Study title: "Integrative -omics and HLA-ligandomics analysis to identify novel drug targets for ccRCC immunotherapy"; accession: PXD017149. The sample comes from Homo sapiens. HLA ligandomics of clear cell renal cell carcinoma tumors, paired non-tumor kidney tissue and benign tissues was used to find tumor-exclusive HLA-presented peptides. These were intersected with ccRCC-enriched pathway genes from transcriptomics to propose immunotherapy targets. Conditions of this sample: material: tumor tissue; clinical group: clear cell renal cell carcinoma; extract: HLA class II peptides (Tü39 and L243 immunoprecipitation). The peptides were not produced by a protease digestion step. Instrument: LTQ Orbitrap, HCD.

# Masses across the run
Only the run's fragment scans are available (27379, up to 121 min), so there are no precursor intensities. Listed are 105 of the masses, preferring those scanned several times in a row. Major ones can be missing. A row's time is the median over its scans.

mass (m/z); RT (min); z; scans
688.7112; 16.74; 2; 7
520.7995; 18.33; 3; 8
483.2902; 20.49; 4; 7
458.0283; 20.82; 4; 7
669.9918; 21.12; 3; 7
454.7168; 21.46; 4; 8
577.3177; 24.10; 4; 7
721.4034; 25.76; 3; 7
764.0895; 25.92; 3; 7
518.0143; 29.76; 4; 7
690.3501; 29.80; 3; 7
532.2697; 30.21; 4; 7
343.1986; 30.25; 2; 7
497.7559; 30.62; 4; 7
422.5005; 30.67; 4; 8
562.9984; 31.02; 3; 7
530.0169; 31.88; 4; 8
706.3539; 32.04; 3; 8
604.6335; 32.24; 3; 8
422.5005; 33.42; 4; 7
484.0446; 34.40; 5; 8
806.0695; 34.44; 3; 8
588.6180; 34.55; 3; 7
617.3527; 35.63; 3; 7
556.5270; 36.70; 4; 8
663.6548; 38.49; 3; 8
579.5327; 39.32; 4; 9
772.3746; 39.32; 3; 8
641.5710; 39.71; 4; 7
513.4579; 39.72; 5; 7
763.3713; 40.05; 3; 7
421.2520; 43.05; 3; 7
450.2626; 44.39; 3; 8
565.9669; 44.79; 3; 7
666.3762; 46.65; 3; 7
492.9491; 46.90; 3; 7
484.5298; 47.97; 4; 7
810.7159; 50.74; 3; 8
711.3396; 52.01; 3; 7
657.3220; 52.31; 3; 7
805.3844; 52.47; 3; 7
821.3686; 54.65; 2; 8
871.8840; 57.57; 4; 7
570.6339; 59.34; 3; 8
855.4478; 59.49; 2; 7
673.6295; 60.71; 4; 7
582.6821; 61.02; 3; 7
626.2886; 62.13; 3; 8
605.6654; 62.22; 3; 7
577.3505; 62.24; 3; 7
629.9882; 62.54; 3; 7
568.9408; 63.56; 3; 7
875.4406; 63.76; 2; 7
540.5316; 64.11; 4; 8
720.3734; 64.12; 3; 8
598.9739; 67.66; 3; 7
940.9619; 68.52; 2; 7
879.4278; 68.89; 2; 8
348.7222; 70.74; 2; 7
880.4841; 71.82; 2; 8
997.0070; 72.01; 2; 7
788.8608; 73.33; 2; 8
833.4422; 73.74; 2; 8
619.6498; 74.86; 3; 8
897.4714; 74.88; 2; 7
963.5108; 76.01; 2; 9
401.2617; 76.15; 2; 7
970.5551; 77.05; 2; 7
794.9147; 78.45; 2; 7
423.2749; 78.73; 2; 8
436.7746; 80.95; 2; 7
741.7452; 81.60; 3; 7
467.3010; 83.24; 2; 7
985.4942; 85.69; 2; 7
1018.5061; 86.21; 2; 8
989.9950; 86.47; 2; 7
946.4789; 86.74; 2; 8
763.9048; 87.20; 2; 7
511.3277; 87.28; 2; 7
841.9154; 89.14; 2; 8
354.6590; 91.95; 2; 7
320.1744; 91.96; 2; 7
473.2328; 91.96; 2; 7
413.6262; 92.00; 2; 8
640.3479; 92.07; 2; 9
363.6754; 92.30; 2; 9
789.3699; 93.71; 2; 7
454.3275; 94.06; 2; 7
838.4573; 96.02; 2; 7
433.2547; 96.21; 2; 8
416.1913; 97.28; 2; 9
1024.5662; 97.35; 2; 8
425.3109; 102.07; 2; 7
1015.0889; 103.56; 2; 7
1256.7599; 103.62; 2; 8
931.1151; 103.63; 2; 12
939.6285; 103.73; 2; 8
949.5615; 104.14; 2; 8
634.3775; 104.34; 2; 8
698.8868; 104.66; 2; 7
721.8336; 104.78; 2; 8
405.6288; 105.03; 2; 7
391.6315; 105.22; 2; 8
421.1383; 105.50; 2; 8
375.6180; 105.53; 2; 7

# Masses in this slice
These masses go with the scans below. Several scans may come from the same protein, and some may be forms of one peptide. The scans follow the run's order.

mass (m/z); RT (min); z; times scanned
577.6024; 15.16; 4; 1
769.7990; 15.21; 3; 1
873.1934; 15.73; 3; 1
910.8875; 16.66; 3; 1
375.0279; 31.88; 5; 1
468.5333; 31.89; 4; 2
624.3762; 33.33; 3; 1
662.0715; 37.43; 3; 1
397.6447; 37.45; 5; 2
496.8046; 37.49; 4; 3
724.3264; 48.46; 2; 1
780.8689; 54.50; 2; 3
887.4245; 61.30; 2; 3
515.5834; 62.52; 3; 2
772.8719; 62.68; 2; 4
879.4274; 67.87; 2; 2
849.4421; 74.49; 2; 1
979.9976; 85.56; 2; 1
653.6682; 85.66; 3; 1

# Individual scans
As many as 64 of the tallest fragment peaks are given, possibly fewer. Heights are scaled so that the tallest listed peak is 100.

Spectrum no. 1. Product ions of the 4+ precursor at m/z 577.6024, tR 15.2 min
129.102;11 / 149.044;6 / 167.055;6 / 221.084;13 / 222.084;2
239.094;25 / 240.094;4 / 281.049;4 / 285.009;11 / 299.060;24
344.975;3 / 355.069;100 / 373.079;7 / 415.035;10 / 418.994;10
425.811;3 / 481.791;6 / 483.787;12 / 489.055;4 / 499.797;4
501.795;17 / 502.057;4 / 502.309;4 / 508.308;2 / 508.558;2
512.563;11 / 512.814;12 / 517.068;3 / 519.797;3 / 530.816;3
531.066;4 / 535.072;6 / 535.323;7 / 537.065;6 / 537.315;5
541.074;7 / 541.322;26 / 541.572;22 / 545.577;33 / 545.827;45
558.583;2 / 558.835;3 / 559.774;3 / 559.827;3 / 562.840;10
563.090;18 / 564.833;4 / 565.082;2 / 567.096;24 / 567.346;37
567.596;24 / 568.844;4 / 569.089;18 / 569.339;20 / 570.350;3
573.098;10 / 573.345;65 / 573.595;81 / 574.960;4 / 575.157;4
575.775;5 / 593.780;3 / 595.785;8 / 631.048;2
Best candidate: RLRRQPKYPRKSAPRRNK, 60%
Source protein: Large ribosomal subunit protein uL23 (RPL23A, P62750), if the peptide is right
Matched peaks: b_15^3 (631.048); y_1-H2O (129.102); b_8-NH3^2 (541.322); precursor-H2O^4 (573.098); precursor-NH3^4 (573.345); precursor-NH3^4 isotope (573.595)

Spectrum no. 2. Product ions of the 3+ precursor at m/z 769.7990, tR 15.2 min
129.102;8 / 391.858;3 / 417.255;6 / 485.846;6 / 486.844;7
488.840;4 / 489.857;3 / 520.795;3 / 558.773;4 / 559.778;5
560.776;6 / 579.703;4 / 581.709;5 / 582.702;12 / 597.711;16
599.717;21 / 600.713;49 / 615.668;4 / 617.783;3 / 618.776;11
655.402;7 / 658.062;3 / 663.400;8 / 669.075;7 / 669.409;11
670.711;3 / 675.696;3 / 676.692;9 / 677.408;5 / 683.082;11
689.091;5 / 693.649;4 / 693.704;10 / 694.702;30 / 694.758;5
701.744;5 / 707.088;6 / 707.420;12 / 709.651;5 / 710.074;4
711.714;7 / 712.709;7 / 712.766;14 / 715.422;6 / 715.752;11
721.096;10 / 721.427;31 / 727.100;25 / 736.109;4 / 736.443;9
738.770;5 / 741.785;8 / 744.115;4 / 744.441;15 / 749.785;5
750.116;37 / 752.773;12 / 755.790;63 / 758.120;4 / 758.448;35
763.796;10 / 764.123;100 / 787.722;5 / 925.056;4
Best candidate: RLRRQPKYPRKSAPRRNK, 60%
Source protein: Large ribosomal subunit protein uL23 (RPL23A, P62750), if the peptide is right
Matched peaks: y_3 (417.255); y_1-H2O (129.102); precursor-H2O^3 (763.796); precursor-NH3^3 (764.123)

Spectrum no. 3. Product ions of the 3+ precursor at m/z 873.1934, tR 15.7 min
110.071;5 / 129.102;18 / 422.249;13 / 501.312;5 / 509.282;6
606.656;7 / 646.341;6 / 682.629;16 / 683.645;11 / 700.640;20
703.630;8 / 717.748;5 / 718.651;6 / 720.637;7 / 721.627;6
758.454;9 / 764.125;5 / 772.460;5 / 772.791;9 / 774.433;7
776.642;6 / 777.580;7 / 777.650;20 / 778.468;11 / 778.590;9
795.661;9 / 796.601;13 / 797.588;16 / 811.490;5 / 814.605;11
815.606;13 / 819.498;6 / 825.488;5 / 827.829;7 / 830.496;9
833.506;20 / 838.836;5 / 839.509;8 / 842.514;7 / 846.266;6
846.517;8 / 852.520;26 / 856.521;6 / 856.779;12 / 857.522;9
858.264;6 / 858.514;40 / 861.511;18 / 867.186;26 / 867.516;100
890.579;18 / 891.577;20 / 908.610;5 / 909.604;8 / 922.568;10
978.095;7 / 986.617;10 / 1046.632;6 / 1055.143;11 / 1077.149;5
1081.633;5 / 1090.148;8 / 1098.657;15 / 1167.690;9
Best candidate: KGVHSHKKKKIRTSPTFRRPKT, 90%
Source protein: Large ribosomal subunit protein uL23 (RPL23A, P62750)
Matched peaks: y_4 (501.312); y_14^2 (858.514); y_15^2 (922.568); y_16^2 (986.617); y_17^2 (1055.143); y_18^2 (1098.657); y_20^3 (811.490); y_21^3 (830.496); b_4 (422.249); b_5 (509.282); b_6 (646.341); b_7 (774.433); y_16-NH3^2 (978.095); y_17-NH3^2 (1046.632); y_18-NH3^2 (1090.148); precursor-H2O^3 (867.186); precursor-NH3^3 (867.516); H immonium (110.071)

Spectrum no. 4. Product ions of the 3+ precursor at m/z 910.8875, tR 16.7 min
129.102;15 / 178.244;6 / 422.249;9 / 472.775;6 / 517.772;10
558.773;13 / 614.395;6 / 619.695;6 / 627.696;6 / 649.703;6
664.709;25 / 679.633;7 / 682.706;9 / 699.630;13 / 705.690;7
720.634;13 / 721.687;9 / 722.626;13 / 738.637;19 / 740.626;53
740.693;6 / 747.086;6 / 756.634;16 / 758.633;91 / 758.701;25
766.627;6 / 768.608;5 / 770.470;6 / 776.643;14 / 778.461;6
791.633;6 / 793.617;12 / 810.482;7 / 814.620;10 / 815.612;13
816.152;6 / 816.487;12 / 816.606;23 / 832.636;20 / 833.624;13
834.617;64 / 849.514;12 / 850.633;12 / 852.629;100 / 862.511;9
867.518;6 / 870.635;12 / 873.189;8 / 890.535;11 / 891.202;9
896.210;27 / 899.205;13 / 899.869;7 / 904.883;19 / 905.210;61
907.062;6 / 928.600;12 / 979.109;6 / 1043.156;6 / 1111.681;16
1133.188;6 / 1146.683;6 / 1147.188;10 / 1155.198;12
Against scan 3, this peptide measures about 113.08 Da heavier. Recurring here: scan 3's b_4. Shifted by that mass, divided by the ion's charge: scan 3's y_4 to 614.395 (y_5 here), y_15^2 to 979.109 (y_16^2 here), y_16^2 to 1043.156 (y_17^2 here), y_17^2 to 1111.681 (y_18^2 here), y_18^2 to 1155.198 (y_19^2 here).
Best candidate: KGVHSHKKKKIRTSPTFRRPKTL, 60%
Source protein: Large ribosomal subunit protein uL23 (RPL23A, P62750), if the peptide is right
Matched peaks: y_5 (614.395); y_16^2 (979.109); y_17^2 (1043.156); y_18^2 (1111.681); y_19^2 (1155.198); y_20^3 (816.152); b_4 (422.249); y_19-NH3^2 (1146.683); precursor-H2O^3 (904.883); precursor-NH3^3 (905.210); y_20^3 isotope (816.487); y_19-NH3^2 isotope (1147.188)

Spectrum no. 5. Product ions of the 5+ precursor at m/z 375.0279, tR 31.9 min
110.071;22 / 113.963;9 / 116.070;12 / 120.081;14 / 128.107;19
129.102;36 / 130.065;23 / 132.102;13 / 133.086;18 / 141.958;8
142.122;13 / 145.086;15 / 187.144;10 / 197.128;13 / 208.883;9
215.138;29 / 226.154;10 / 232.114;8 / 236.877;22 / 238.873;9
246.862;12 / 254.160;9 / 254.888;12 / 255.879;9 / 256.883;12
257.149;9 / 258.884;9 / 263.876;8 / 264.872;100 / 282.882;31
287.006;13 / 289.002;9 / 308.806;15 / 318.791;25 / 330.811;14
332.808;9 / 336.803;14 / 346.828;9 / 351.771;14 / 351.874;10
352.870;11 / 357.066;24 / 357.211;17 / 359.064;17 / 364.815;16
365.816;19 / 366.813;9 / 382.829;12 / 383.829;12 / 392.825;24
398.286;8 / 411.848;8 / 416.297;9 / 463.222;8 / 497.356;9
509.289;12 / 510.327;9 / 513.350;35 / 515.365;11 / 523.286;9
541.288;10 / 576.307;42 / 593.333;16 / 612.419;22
Best candidate: LTPRWTPKAAHVLRKP, 90%
Source protein: Protein FAM234A (FAM234A, Q9H0X4)
Matched peaks: y_1 (116.070); y_4 (513.350); y_5 (612.419); y_9^2 (510.327); b_2 (215.138); y_2-H2O (226.154); b_2-H2O (197.128); a_2 (187.144); H immonium (110.071)

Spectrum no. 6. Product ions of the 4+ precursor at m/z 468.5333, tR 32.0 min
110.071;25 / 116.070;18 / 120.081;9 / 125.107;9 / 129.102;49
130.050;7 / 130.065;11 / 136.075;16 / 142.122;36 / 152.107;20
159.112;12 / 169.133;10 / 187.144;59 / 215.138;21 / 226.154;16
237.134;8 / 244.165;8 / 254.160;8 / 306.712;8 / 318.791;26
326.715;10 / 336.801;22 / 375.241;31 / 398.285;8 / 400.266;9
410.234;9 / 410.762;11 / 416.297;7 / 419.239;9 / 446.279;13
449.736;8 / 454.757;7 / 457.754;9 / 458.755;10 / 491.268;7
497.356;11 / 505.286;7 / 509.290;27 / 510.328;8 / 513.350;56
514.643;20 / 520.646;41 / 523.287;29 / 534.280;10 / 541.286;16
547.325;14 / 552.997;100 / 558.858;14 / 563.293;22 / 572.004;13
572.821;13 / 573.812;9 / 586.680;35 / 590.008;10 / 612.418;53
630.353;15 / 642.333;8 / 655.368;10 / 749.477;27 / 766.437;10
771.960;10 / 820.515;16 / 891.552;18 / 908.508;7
Same neutral mass as scan 5, in a different charge state and at about the same time. Recurring here: that scan's b_2, y_1, y_4, y_5 and y_9^2.
Best candidate: LTPRWTPKAAHVLRKP, 99%
Source protein: Protein FAM234A (FAM234A, Q9H0X4)
Matched peaks: y_1 (116.070); y_2 (244.165); y_3 (400.266); y_4 (513.350); y_5 (612.418); y_5^2 (306.712); y_6 (749.477); y_6^2 (375.241); y_7 (820.515); y_7^2 (410.762); y_8 (891.552); y_8^2 (446.279); y_9^2 (510.328); y_10^2 (558.858); y_13^3 (520.646); y_14^3 (552.997); y_15^3 (586.680); b_2 (215.138); b_11^2 (630.353); y_2-H2O (226.154); y_13-NH3^2 (771.960); a_2 (187.144); int(HV) (237.134); int(PR) (254.160); int(LRK) (398.285); int(VLRK) (497.356); int(PKAAH) (505.286); int(TPRW) (541.286); int(PRWTPK) (766.437); H immonium (110.071)

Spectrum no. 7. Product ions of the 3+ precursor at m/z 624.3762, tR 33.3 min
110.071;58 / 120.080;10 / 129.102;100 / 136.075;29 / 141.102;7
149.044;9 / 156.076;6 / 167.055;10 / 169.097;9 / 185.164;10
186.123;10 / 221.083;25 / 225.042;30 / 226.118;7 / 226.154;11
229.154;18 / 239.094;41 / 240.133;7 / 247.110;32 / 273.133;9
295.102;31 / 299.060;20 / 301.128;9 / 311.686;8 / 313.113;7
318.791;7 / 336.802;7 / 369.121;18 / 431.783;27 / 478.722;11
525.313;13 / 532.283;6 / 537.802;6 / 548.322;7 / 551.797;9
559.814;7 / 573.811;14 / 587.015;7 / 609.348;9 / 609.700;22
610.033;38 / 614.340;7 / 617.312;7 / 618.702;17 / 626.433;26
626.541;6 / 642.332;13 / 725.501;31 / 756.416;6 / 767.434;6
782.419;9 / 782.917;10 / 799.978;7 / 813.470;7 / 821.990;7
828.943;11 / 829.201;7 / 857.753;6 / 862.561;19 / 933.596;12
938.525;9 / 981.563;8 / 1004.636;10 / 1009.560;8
Best candidate: TPRWTPKAAHVLRKPI, 90%
Source protein: Protein FAM234A (FAM234A, Q9H0X4)
Matched peaks: y_2 (229.154); y_5 (626.433); y_6 (725.501); y_7 (862.561); y_7^2 (431.783); y_8 (933.596); y_9 (1004.636); b_5 (642.332); b_8 (938.525); b_9 (1009.560); b_10^2 (573.811); b_14^2 (821.990); b_11-H2O^2 (614.340); b_14-NH3^2 (813.470); a_9 (981.563); precursor-NH3^3 (618.702); H immonium (110.071)

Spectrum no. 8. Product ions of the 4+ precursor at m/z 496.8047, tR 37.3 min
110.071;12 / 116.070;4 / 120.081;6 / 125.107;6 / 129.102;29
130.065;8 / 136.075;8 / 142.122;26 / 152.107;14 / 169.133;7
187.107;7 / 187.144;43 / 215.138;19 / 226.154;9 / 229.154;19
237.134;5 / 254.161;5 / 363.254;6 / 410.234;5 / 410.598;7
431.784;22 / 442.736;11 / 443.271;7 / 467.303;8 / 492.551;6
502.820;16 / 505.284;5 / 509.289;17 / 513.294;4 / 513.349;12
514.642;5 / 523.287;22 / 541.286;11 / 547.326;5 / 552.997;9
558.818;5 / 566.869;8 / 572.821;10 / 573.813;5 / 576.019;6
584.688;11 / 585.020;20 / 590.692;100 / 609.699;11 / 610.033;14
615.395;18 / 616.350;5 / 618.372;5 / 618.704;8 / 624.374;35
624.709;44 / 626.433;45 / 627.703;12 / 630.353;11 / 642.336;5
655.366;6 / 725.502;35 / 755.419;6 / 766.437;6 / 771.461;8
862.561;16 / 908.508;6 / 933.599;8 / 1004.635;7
Compared with scan 7, this peptide measures about 113.08 Da heavier. Recurring here: that scan's y_2, y_5, y_6, y_7, y_7^2, y_8 and y_9. Shifted by that mass, divided by the ion's charge: that scan's b_5 to 755.419 (b_6 here), b_10^2 to 630.353 (b_11^2 here).
Best candidate: LTPRWTPKAAHVLRKPI, 99%
Source protein: Protein FAM234A (FAM234A, Q9H0X4)
Matched peaks: y_2 (229.154); y_4 (513.349); y_5 (626.433); y_6 (725.502); y_6^2 (363.254); y_7 (862.561); y_7^2 (431.784); y_8 (933.599); y_8^2 (467.303); y_9 (1004.635); y_9^2 (502.820); y_10^2 (566.869); y_11^2 (615.395); y_11^3 (410.598); y_15^3 (590.692); y_15^4 (443.271); y_16^3 (624.374); b_2 (215.138); b_6 (755.419); b_11^2 (630.353); b_16^3 (618.372); a_2 (187.144); precursor-NH3^4 (492.551); int(PK) (226.154); int(HV) (237.134); int(PR) (254.161); int(PKAAH) (505.284); int(TPRW) (541.286); int(PRWTPK) (766.437); H immonium (110.071); b_16^3 isotope (618.704); y_16^3 isotope (624.709)

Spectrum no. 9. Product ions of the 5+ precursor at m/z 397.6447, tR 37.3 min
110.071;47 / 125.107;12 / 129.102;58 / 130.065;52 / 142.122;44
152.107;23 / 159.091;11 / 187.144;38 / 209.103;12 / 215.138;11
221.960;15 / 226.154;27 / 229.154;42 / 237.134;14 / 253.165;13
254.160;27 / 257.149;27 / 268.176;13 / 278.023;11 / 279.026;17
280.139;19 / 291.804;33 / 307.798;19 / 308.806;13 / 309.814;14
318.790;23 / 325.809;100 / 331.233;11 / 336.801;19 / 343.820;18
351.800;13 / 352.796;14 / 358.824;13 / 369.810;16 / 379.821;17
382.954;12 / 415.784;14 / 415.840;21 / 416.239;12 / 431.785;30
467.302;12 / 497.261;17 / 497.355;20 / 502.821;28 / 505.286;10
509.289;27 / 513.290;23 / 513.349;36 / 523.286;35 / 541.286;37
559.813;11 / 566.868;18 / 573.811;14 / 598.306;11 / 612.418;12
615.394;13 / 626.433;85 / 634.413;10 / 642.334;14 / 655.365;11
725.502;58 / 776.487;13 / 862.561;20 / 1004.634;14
Same neutral mass as scan 8, at another charge and at about the same time. The peaks in common include that scan's y_6, y_7, y_7^2, y_8^2, y_9, y_9^2, y_10^2 and y_11^2.
Best candidate: LTPRWTPKAAHVLRKPI, 99%
Source protein: Protein FAM234A (FAM234A, Q9H0X4)
Matched peaks: y_2 (229.154); y_4 (513.349); y_5 (626.433); y_6 (725.502); y_7 (862.561); y_7^2 (431.785); y_8^2 (467.302); y_9 (1004.634); y_9^2 (502.821); y_10^2 (566.868); y_11^2 (615.394); b_2 (215.138); a_2 (187.144); int(AAH) (280.139); int(VLRK) (497.355); int(PKAAH) (505.286); int(TPRW) (541.286); H immonium (110.071); W immonium (159.091)

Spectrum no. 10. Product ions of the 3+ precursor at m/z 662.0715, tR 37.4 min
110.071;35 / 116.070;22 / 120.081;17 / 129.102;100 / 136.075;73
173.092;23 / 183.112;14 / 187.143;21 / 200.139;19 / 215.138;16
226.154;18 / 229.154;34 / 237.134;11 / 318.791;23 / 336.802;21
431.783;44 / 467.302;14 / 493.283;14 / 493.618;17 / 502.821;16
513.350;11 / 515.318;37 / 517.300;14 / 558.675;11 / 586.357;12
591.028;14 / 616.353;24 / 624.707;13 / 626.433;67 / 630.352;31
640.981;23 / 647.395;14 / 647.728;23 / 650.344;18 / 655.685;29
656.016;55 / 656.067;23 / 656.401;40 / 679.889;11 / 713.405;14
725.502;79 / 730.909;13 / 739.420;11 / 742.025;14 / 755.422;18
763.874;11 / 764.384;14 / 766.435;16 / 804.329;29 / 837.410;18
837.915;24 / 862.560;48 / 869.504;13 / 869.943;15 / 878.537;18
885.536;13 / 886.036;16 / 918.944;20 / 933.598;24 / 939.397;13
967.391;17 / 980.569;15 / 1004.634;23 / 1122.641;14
The same neutral mass as scan 8, in a different charge state and at about the same time. Shared peaks include that scan's y_5, y_6, y_7, y_7^2, y_8, y_8^2, y_9 and y_9^2.
Best candidate: LTPRWTPKAAHVLRKPI, 99%
Source protein: Protein FAM234A (FAM234A, Q9H0X4)
Matched peaks: y_2 (229.154); y_4 (513.350); y_5 (626.433); y_6 (725.502); y_7 (862.560); y_7^2 (431.783); y_8 (933.598); y_8^2 (467.302); y_9 (1004.634); y_9^2 (502.821); y_15^2 (885.536); b_2 (215.138); b_6 (755.422); b_8 (980.569); b_10 (1122.641); b_11^2 (630.352); b_12^2 (679.889); b_9-H2O^2 (517.300); a_2 (187.143); precursor-H2O^3 (656.067); int(KA) (200.139); int(PK) (226.154); int(HV) (237.134); int(PRWTPK) (766.435); H immonium (110.071); precursor-H2O^3 isotope (656.401); y_15^2 isotope (886.036)

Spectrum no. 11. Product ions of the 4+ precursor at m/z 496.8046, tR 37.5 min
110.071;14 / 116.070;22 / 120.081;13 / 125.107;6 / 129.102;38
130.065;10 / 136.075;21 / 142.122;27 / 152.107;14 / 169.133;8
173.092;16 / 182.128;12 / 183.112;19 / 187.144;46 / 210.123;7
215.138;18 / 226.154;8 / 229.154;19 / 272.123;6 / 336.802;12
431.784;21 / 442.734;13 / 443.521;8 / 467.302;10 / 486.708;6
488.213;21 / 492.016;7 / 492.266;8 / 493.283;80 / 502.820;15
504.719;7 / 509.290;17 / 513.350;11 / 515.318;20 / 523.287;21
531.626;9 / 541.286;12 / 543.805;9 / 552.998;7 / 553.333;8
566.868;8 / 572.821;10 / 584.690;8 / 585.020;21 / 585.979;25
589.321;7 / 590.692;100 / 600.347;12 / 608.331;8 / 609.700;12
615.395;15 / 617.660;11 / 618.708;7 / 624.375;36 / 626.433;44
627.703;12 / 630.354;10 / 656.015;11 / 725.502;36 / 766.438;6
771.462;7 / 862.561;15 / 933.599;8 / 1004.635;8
Same precursor as scan 8 and at about the same time. The peaks in common include that scan's y_8, y_8^2, y_9, y_9^2, y_10^2, y_11^2, y_15^3 and y_16^3.
Best candidate: LTPRWTPKAAHVLRKPI, 99%
Source protein: Protein FAM234A (FAM234A, Q9H0X4)
Matched peaks: y_2 (229.154); y_4 (513.350); y_5 (626.433); y_6 (725.502); y_7 (862.561); y_7^2 (431.784); y_8 (933.599); y_8^2 (467.302); y_9 (1004.635); y_9^2 (502.820); y_10^2 (566.868); y_11^2 (615.395); y_15^3 (590.692); y_16^3 (624.375); b_2 (215.138); b_11^2 (630.354); a_2 (187.144); int(PK) (226.154); int(TPRW) (541.286); int(PRWTPK) (766.438); H immonium (110.071)

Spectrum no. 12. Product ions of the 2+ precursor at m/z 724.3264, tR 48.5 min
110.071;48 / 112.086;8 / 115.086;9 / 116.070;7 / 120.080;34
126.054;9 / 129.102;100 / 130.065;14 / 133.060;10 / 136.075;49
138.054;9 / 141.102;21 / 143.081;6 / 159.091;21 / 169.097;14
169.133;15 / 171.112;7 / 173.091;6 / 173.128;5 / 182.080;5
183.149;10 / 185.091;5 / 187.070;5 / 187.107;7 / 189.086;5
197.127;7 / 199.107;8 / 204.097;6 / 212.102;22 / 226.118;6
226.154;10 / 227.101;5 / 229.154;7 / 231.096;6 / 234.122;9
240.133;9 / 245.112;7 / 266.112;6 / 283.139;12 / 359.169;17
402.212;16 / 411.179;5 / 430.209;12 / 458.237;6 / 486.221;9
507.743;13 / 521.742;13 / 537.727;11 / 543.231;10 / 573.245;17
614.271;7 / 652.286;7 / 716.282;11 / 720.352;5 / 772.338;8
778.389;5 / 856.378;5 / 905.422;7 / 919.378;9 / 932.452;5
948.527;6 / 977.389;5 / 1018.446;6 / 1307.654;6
Best candidate: APNFVM[Oxidation]SAAHCVAN, 99%
Source protein: Neutrophil elastase (ELANE, P08246)
Matched peaks: y_1 (133.060); y_2 (204.097); y_5 (543.231); y_6 (614.271); y_8 (772.338); y_9 (919.378); y_10 (1018.446); b_2 (169.097); b_3 (283.139); b_4 (430.209); b_9 (905.422); b_10^2 (521.742); b_11^2 (573.245); y_2-NH3 (187.070); b_3-NH3 (266.112); a_2 (141.102); a_4 (402.212); int(PNF) (359.169); int(AHCV) (411.179); int(PNFV) (458.237); H immonium (110.071); F immonium (120.080)

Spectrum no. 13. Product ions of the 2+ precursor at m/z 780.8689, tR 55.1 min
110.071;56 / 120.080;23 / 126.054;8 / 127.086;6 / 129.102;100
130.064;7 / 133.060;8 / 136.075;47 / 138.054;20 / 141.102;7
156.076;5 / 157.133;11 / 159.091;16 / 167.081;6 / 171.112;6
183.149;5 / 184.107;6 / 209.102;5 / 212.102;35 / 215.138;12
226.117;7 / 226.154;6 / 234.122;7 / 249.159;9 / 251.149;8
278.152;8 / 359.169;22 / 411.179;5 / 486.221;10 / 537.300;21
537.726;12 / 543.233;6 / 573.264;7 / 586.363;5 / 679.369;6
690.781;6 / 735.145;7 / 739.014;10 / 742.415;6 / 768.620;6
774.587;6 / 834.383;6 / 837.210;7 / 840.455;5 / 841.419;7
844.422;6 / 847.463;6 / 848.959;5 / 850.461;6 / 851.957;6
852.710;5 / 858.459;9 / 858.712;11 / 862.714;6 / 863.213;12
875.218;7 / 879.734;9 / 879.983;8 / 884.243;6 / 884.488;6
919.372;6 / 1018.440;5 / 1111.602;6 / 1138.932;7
Relative to scan 12, the neutral mass is about 113.09 Da heavier. Shared peaks include that scan's y_1, y_5, y_9 and y_10.
Best candidate: IAPNFVM[Oxidation]SAAHCVAN, 90%
Source protein: Neutrophil elastase (ELANE, P08246)
Matched peaks: y_1 (133.060); y_5 (543.233); y_9 (919.372); y_10 (1018.440); a_2 (157.133); H immonium (110.071); F immonium (120.080)

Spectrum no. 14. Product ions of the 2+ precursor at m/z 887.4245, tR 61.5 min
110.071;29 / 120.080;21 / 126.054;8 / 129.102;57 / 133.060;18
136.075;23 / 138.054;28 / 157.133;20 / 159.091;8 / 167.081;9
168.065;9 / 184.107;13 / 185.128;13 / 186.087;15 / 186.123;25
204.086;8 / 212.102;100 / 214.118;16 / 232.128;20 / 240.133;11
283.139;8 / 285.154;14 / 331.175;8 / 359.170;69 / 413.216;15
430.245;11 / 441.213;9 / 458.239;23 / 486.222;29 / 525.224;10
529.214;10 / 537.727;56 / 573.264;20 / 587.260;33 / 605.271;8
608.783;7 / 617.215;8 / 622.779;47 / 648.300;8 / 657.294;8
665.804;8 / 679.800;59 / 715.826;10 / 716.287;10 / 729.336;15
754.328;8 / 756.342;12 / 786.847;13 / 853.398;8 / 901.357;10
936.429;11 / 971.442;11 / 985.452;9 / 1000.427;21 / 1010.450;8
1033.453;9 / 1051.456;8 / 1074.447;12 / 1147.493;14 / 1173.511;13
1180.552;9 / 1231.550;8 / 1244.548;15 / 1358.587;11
Relative to scan 13, this peptide measures about 213.11 Da heavier. Recurring here: scan 13's y_1. Moved by the same mass: scan 13's y_5 to 756.342 (y_7 here), y_10 to 1231.550 (y_12 here).
Best candidate: IAPNFVM[Oxidation]SAAHCVANVN, 90%
Source protein: Neutrophil elastase (ELANE, P08246)
Matched peaks: y_1 (133.060); y_2 (232.128); y_7 (756.342); y_10 (985.452); y_12 (1231.550); b_2 (185.128); y_2-H2O (214.118); y_15-NH3^2 (786.847); a_2 (157.133); H immonium (110.071); F immonium (120.080)

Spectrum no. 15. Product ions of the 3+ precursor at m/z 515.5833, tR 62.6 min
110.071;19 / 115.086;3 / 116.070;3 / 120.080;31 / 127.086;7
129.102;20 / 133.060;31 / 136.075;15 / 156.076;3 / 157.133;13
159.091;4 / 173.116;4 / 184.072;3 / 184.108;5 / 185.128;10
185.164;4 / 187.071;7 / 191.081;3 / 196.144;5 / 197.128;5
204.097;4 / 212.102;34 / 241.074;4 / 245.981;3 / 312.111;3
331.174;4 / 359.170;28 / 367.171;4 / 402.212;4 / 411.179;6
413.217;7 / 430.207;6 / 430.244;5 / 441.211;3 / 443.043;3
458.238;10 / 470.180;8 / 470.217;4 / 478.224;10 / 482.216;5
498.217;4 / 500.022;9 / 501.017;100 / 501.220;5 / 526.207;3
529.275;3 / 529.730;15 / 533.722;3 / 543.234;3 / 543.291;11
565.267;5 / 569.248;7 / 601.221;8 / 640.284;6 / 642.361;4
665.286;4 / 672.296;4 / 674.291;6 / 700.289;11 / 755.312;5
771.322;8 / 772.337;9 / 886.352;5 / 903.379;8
Against scan 13, this peptide measures about 16.00 Da lighter. The peaks in common include that scan's y_1 and y_5. Moved by the same mass: that scan's y_9 to 903.379.
Best candidate: IAPNFVMSAAHCVAN, 99%
Source protein: Neutrophil elastase (ELANE, P08246)
Matched peaks: y_1 (133.060); y_2 (204.097); y_5 (543.234); y_8 (772.337); y_9 (903.379); b_2 (185.128); b_5 (543.291); b_6 (642.361); y_2-NH3 (187.071); y_5-NH3 (526.207); y_8-NH3 (755.312); y_9-NH3 (886.352); y_13-NH3^2 (672.296); a_2 (157.133); int(AHC) (312.111); int(PNF) (359.170); int(SAAH) (367.171); int(AHCV) (411.179); int(APNF) (430.207); int(PNFV) (458.238); H immonium (110.071); F immonium (120.080)

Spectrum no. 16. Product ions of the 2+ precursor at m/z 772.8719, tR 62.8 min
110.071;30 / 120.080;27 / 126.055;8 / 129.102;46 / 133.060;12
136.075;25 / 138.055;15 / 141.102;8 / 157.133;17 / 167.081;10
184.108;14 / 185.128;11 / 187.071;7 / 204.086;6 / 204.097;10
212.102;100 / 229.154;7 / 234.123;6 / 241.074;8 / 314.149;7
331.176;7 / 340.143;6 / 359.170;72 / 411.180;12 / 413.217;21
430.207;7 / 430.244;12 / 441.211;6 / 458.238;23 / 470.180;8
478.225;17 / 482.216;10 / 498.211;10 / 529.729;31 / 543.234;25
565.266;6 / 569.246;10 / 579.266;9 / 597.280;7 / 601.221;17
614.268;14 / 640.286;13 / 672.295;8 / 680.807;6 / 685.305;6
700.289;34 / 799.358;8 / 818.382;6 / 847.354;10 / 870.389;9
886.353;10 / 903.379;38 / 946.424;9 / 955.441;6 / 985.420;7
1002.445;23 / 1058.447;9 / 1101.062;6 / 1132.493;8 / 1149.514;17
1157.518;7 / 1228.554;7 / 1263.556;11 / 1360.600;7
The same neutral mass as scan 15, in a different charge state and at about the same time. Shared peaks include scan 15's b_2, y_1, y_2, y_5 and y_9.
Best candidate: IAPNFVMSAAHCVAN, 99%
Source protein: Neutrophil elastase (ELANE, P08246)
Matched peaks: y_1 (133.060); y_2 (204.097); y_5 (543.234); y_6 (614.268); y_7 (685.305); y_9 (903.379); y_10 (1002.445); y_11 (1149.514); y_12 (1263.556); y_13 (1360.600); y_13^2 (680.807); b_2 (185.128); y_2-NH3 (187.071); y_9-NH3 (886.353); y_10-NH3 (985.420); y_11-NH3 (1132.493); y_13-NH3^2 (672.295); a_2 (157.133); int(HCV) (340.143); int(PNF) (359.170); int(AHCV) (411.180); int(APNF) (430.207); int(PNFV) (458.238); H immonium (110.071); F immonium (120.080)

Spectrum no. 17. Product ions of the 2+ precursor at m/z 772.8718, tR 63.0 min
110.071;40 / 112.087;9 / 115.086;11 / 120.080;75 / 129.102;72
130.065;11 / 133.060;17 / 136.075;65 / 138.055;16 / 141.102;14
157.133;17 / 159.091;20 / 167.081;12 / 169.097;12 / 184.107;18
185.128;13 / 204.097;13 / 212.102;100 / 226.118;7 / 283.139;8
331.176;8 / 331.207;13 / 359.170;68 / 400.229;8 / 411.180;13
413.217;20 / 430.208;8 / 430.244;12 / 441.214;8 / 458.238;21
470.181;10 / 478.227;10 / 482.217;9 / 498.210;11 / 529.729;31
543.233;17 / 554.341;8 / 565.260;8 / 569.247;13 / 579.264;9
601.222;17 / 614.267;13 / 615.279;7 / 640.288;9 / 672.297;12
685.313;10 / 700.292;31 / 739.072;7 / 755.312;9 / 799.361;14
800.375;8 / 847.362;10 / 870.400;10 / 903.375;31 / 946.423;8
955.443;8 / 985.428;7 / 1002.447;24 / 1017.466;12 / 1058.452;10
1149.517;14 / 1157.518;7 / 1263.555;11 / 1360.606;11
The same precursor as scan 16 and at about the same time. The peaks in common include scan 16's y_5, y_6, y_7, y_9, y_10, y_11, y_12 and y_13.
Best candidate: IAPNFVMSAAHCVAN, 99%
Source protein: Neutrophil elastase (ELANE, P08246)
Matched peaks: y_1 (133.060); y_2 (204.097); y_5 (543.233); y_6 (614.267); y_7 (685.313); y_9 (903.375); y_10 (1002.447); y_11 (1149.517); y_12 (1263.555); y_13 (1360.606); b_2 (185.128); y_8-NH3 (755.312); y_10-NH3 (985.428); y_13-NH3^2 (672.297); a_2 (157.133); int(APN) (283.139); int(PNF) (359.170); int(AHCV) (411.180); int(APNF) (430.208); int(PNFV) (458.238); H immonium (110.071); F immonium (120.080)

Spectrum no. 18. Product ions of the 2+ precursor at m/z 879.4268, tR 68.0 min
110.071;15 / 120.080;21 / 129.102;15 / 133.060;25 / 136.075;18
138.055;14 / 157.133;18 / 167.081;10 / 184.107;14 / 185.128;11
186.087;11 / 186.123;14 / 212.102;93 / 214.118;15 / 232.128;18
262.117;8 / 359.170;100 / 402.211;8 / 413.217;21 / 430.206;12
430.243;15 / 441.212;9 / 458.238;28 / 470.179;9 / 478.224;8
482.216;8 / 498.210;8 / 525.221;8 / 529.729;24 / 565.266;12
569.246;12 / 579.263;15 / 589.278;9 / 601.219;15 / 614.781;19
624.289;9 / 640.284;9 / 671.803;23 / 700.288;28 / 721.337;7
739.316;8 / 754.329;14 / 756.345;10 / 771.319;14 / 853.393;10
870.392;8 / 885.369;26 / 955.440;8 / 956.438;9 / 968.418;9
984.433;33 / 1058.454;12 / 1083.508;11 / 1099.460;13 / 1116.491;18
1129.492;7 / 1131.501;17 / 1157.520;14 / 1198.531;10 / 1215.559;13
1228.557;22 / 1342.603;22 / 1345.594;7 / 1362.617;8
Compared with scan 14, this peptide measures about 16.00 Da lighter. The peaks in common include that scan's b_2, y_1, y_2 and y_7. Shifted by that mass: that scan's y_12 to 1215.559.
Best candidate: IAPNFVMSAAHCVANVN, 90%
Source protein: Neutrophil elastase (ELANE, P08246)
Matched peaks: y_1 (133.060); y_2 (232.128); y_7 (756.345); y_11 (1116.491); y_12 (1215.559); y_13 (1362.617); b_2 (185.128); y_2-H2O (214.118); y_7-NH3 (739.316); y_10-NH3 (968.418); y_11-NH3 (1099.460); y_12-NH3 (1198.531); y_13-NH3 (1345.594); a_2 (157.133); H immonium (110.071); F immonium (120.080)

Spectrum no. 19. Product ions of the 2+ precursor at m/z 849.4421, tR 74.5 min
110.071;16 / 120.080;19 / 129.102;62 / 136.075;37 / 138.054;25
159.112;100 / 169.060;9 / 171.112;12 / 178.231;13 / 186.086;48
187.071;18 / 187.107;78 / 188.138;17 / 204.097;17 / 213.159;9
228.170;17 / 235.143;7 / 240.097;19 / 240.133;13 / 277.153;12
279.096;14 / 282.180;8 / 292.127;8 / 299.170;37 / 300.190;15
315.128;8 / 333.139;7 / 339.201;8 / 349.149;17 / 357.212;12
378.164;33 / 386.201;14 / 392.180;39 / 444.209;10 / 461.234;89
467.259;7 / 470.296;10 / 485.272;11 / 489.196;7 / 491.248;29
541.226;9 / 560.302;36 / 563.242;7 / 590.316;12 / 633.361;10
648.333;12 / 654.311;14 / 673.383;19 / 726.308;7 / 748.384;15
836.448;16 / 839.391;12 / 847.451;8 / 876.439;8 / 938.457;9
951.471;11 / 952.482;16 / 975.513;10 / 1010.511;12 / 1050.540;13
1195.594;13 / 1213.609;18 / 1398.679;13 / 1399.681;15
Best candidate: SVIGQYVDYLVKEQG, 99%
Source protein: N-acetylneuraminate lyase (NPL, Q9BXD5)
Matched peaks: y_2 (204.097); y_3 (333.139); y_4 (461.234); y_5 (560.302); y_6 (673.383); y_7 (836.448); y_8 (951.471); y_9 (1050.540); y_10 (1213.609); y_12 (1398.679); b_2 (187.107); b_3 (300.190); b_4 (357.212); b_5 (485.272); b_6 (648.333); y_2-H2O (186.086); y_2-NH3 (187.071); y_3-H2O (315.128); y_4-NH3 (444.209); y_10-H2O (1195.594); b_3-H2O (282.180); b_4-H2O (339.201); b_5-H2O (467.259); a_2 (159.112); int(IG) (171.112); int(VI) (213.159); int(VK) (228.170); int(YL) (277.153); int(DY) (279.096); int(QY) (292.127); int(IGQ) (299.170); int(GQY) (349.149); int(YVD) (378.164); int(KEQ) (386.201); int(DYL) (392.180); int(LVKE) (470.296); int(VDYL) (491.248); int(YVDY) (541.226); Y immonium (136.075); y_12 isotope (1399.681)

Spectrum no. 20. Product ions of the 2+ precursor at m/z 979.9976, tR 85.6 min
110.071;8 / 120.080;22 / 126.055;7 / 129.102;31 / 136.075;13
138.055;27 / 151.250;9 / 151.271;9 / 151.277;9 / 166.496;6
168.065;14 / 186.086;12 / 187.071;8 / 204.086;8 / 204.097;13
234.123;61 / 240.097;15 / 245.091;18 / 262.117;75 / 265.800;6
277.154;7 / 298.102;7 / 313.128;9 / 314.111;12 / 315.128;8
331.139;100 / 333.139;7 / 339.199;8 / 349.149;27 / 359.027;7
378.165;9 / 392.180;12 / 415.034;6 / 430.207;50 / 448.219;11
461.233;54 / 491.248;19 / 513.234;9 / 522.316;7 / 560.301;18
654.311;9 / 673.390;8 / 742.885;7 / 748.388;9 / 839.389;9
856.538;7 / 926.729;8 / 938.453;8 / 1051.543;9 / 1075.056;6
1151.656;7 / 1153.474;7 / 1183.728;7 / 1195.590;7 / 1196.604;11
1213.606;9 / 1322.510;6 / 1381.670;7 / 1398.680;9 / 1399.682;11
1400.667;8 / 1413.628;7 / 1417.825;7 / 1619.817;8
Against scan 19, the neutral mass is about 261.11 Da heavier. Shared peaks include scan 19's y_2, y_3, y_4, y_5, y_6, y_10 and y_12. Moved by the same mass: that scan's b_2 to 448.219 (b_4 here).
Best candidate: NFSVIGQYVDYLVKEQG, 99%
Source protein: N-acetylneuraminate lyase (NPL, Q9BXD5)
Matched peaks: y_2 (204.097); y_3 (333.139); y_4 (461.233); y_5 (560.301); y_6 (673.390); y_10 (1213.606); y_12 (1398.680); b_2 (262.117); b_3 (349.149); b_4 (448.219); b_12 (1399.682); y_2-H2O (186.086); y_2-NH3 (187.071); y_3-H2O (315.128); y_10-H2O (1195.590); b_2-NH3 (245.091); b_3-H2O (331.139); b_4-H2O (430.207); b_12-H2O (1381.670); a_2 (234.123); int(YL) (277.154); int(YVD) (378.165); int(DYL) (392.180); int(VDYL) (491.248); F immonium (120.080); Y immonium (136.075)

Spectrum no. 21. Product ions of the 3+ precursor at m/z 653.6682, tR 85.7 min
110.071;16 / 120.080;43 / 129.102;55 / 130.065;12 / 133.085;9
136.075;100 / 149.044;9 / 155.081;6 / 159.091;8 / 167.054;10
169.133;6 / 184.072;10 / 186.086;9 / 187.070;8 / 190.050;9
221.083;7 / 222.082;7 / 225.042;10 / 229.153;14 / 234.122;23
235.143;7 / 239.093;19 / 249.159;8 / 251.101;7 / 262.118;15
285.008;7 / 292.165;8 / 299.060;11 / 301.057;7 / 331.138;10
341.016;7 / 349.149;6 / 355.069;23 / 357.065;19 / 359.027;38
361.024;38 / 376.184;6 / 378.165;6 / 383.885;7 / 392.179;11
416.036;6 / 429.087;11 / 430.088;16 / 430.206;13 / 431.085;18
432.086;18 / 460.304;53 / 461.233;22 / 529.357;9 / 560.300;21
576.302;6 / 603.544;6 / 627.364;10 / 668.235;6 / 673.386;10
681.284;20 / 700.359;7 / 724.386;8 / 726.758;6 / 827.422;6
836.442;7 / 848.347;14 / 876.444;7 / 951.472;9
Same neutral mass as scan 20, in a different charge state and at about the same time. Recurring here: that scan's b_2, b_3, y_4, y_5 and y_6.
Best candidate: NFSVIGQYVDYLVKEQG, 90%
Source protein: N-acetylneuraminate lyase (NPL, Q9BXD5)
Matched peaks: y_4 (461.233); y_5 (560.300); y_6 (673.386); y_7 (836.442); y_8 (951.472); b_2 (262.118); b_3 (349.149); y_2-H2O (186.086); y_2-NH3 (187.070); b_3-H2O (331.138); b_4-H2O (430.206); a_2 (234.122); int(YVD) (378.165); int(DYL) (392.179); F immonium (120.080); Y immonium (136.075)

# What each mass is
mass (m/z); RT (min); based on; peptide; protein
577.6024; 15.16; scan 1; RLRRQPKYPRKSAPRRNK (uncertain); RPL23A, if the peptide is right
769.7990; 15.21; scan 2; RLRRQPKYPRKSAPRRNK (uncertain); RPL23A, if the peptide is right
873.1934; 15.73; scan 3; KGVHSHKKKKIRTSPTFRRPKT; RPL23A
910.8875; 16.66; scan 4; KGVHSHKKKKIRTSPTFRRPKTL (uncertain); RPL23A, if the peptide is right
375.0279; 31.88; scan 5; LTPRWTPKAAHVLRKP; FAM234A
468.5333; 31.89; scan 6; LTPRWTPKAAHVLRKP; FAM234A
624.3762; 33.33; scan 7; TPRWTPKAAHVLRKPI; FAM234A
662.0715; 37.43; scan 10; LTPRWTPKAAHVLRKPI; FAM234A
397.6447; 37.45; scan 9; LTPRWTPKAAHVLRKPI; FAM234A
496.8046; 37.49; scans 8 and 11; LTPRWTPKAAHVLRKPI; FAM234A
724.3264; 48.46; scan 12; APNFVM[Oxidation]SAAHCVAN; ELANE
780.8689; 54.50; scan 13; IAPNFVM[Oxidation]SAAHCVAN; ELANE
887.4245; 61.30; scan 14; IAPNFVM[Oxidation]SAAHCVANVN; ELANE
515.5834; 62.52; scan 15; IAPNFVMSAAHCVAN; ELANE
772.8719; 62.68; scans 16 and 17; IAPNFVMSAAHCVAN; ELANE
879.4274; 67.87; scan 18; IAPNFVMSAAHCVANVN; ELANE
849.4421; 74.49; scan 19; SVIGQYVDYLVKEQG; NPL
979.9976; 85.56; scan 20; NFSVIGQYVDYLVKEQG; NPL
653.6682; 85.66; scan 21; NFSVIGQYVDYLVKEQG; NPL

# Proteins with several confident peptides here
- Scans 5, 6, 7, 8, 9, 10 and 11: 3 peptides of Protein FAM234A (FAM234A, Q9H0X4). These scans cover residues 358-374 of its 552 residues.
- Scans 12, 13, 14, 15, 16, 17 and 18: 3 peptides of Neutrophil elastase (ELANE, P08246). These scans cover residues 60-76 of its 267 residues.
- Scans 19, 20 and 21: 2 peptides of N-acetylneuraminate lyase (NPL, Q9BXD5). These scans cover residues 26-42 of its 320 residues.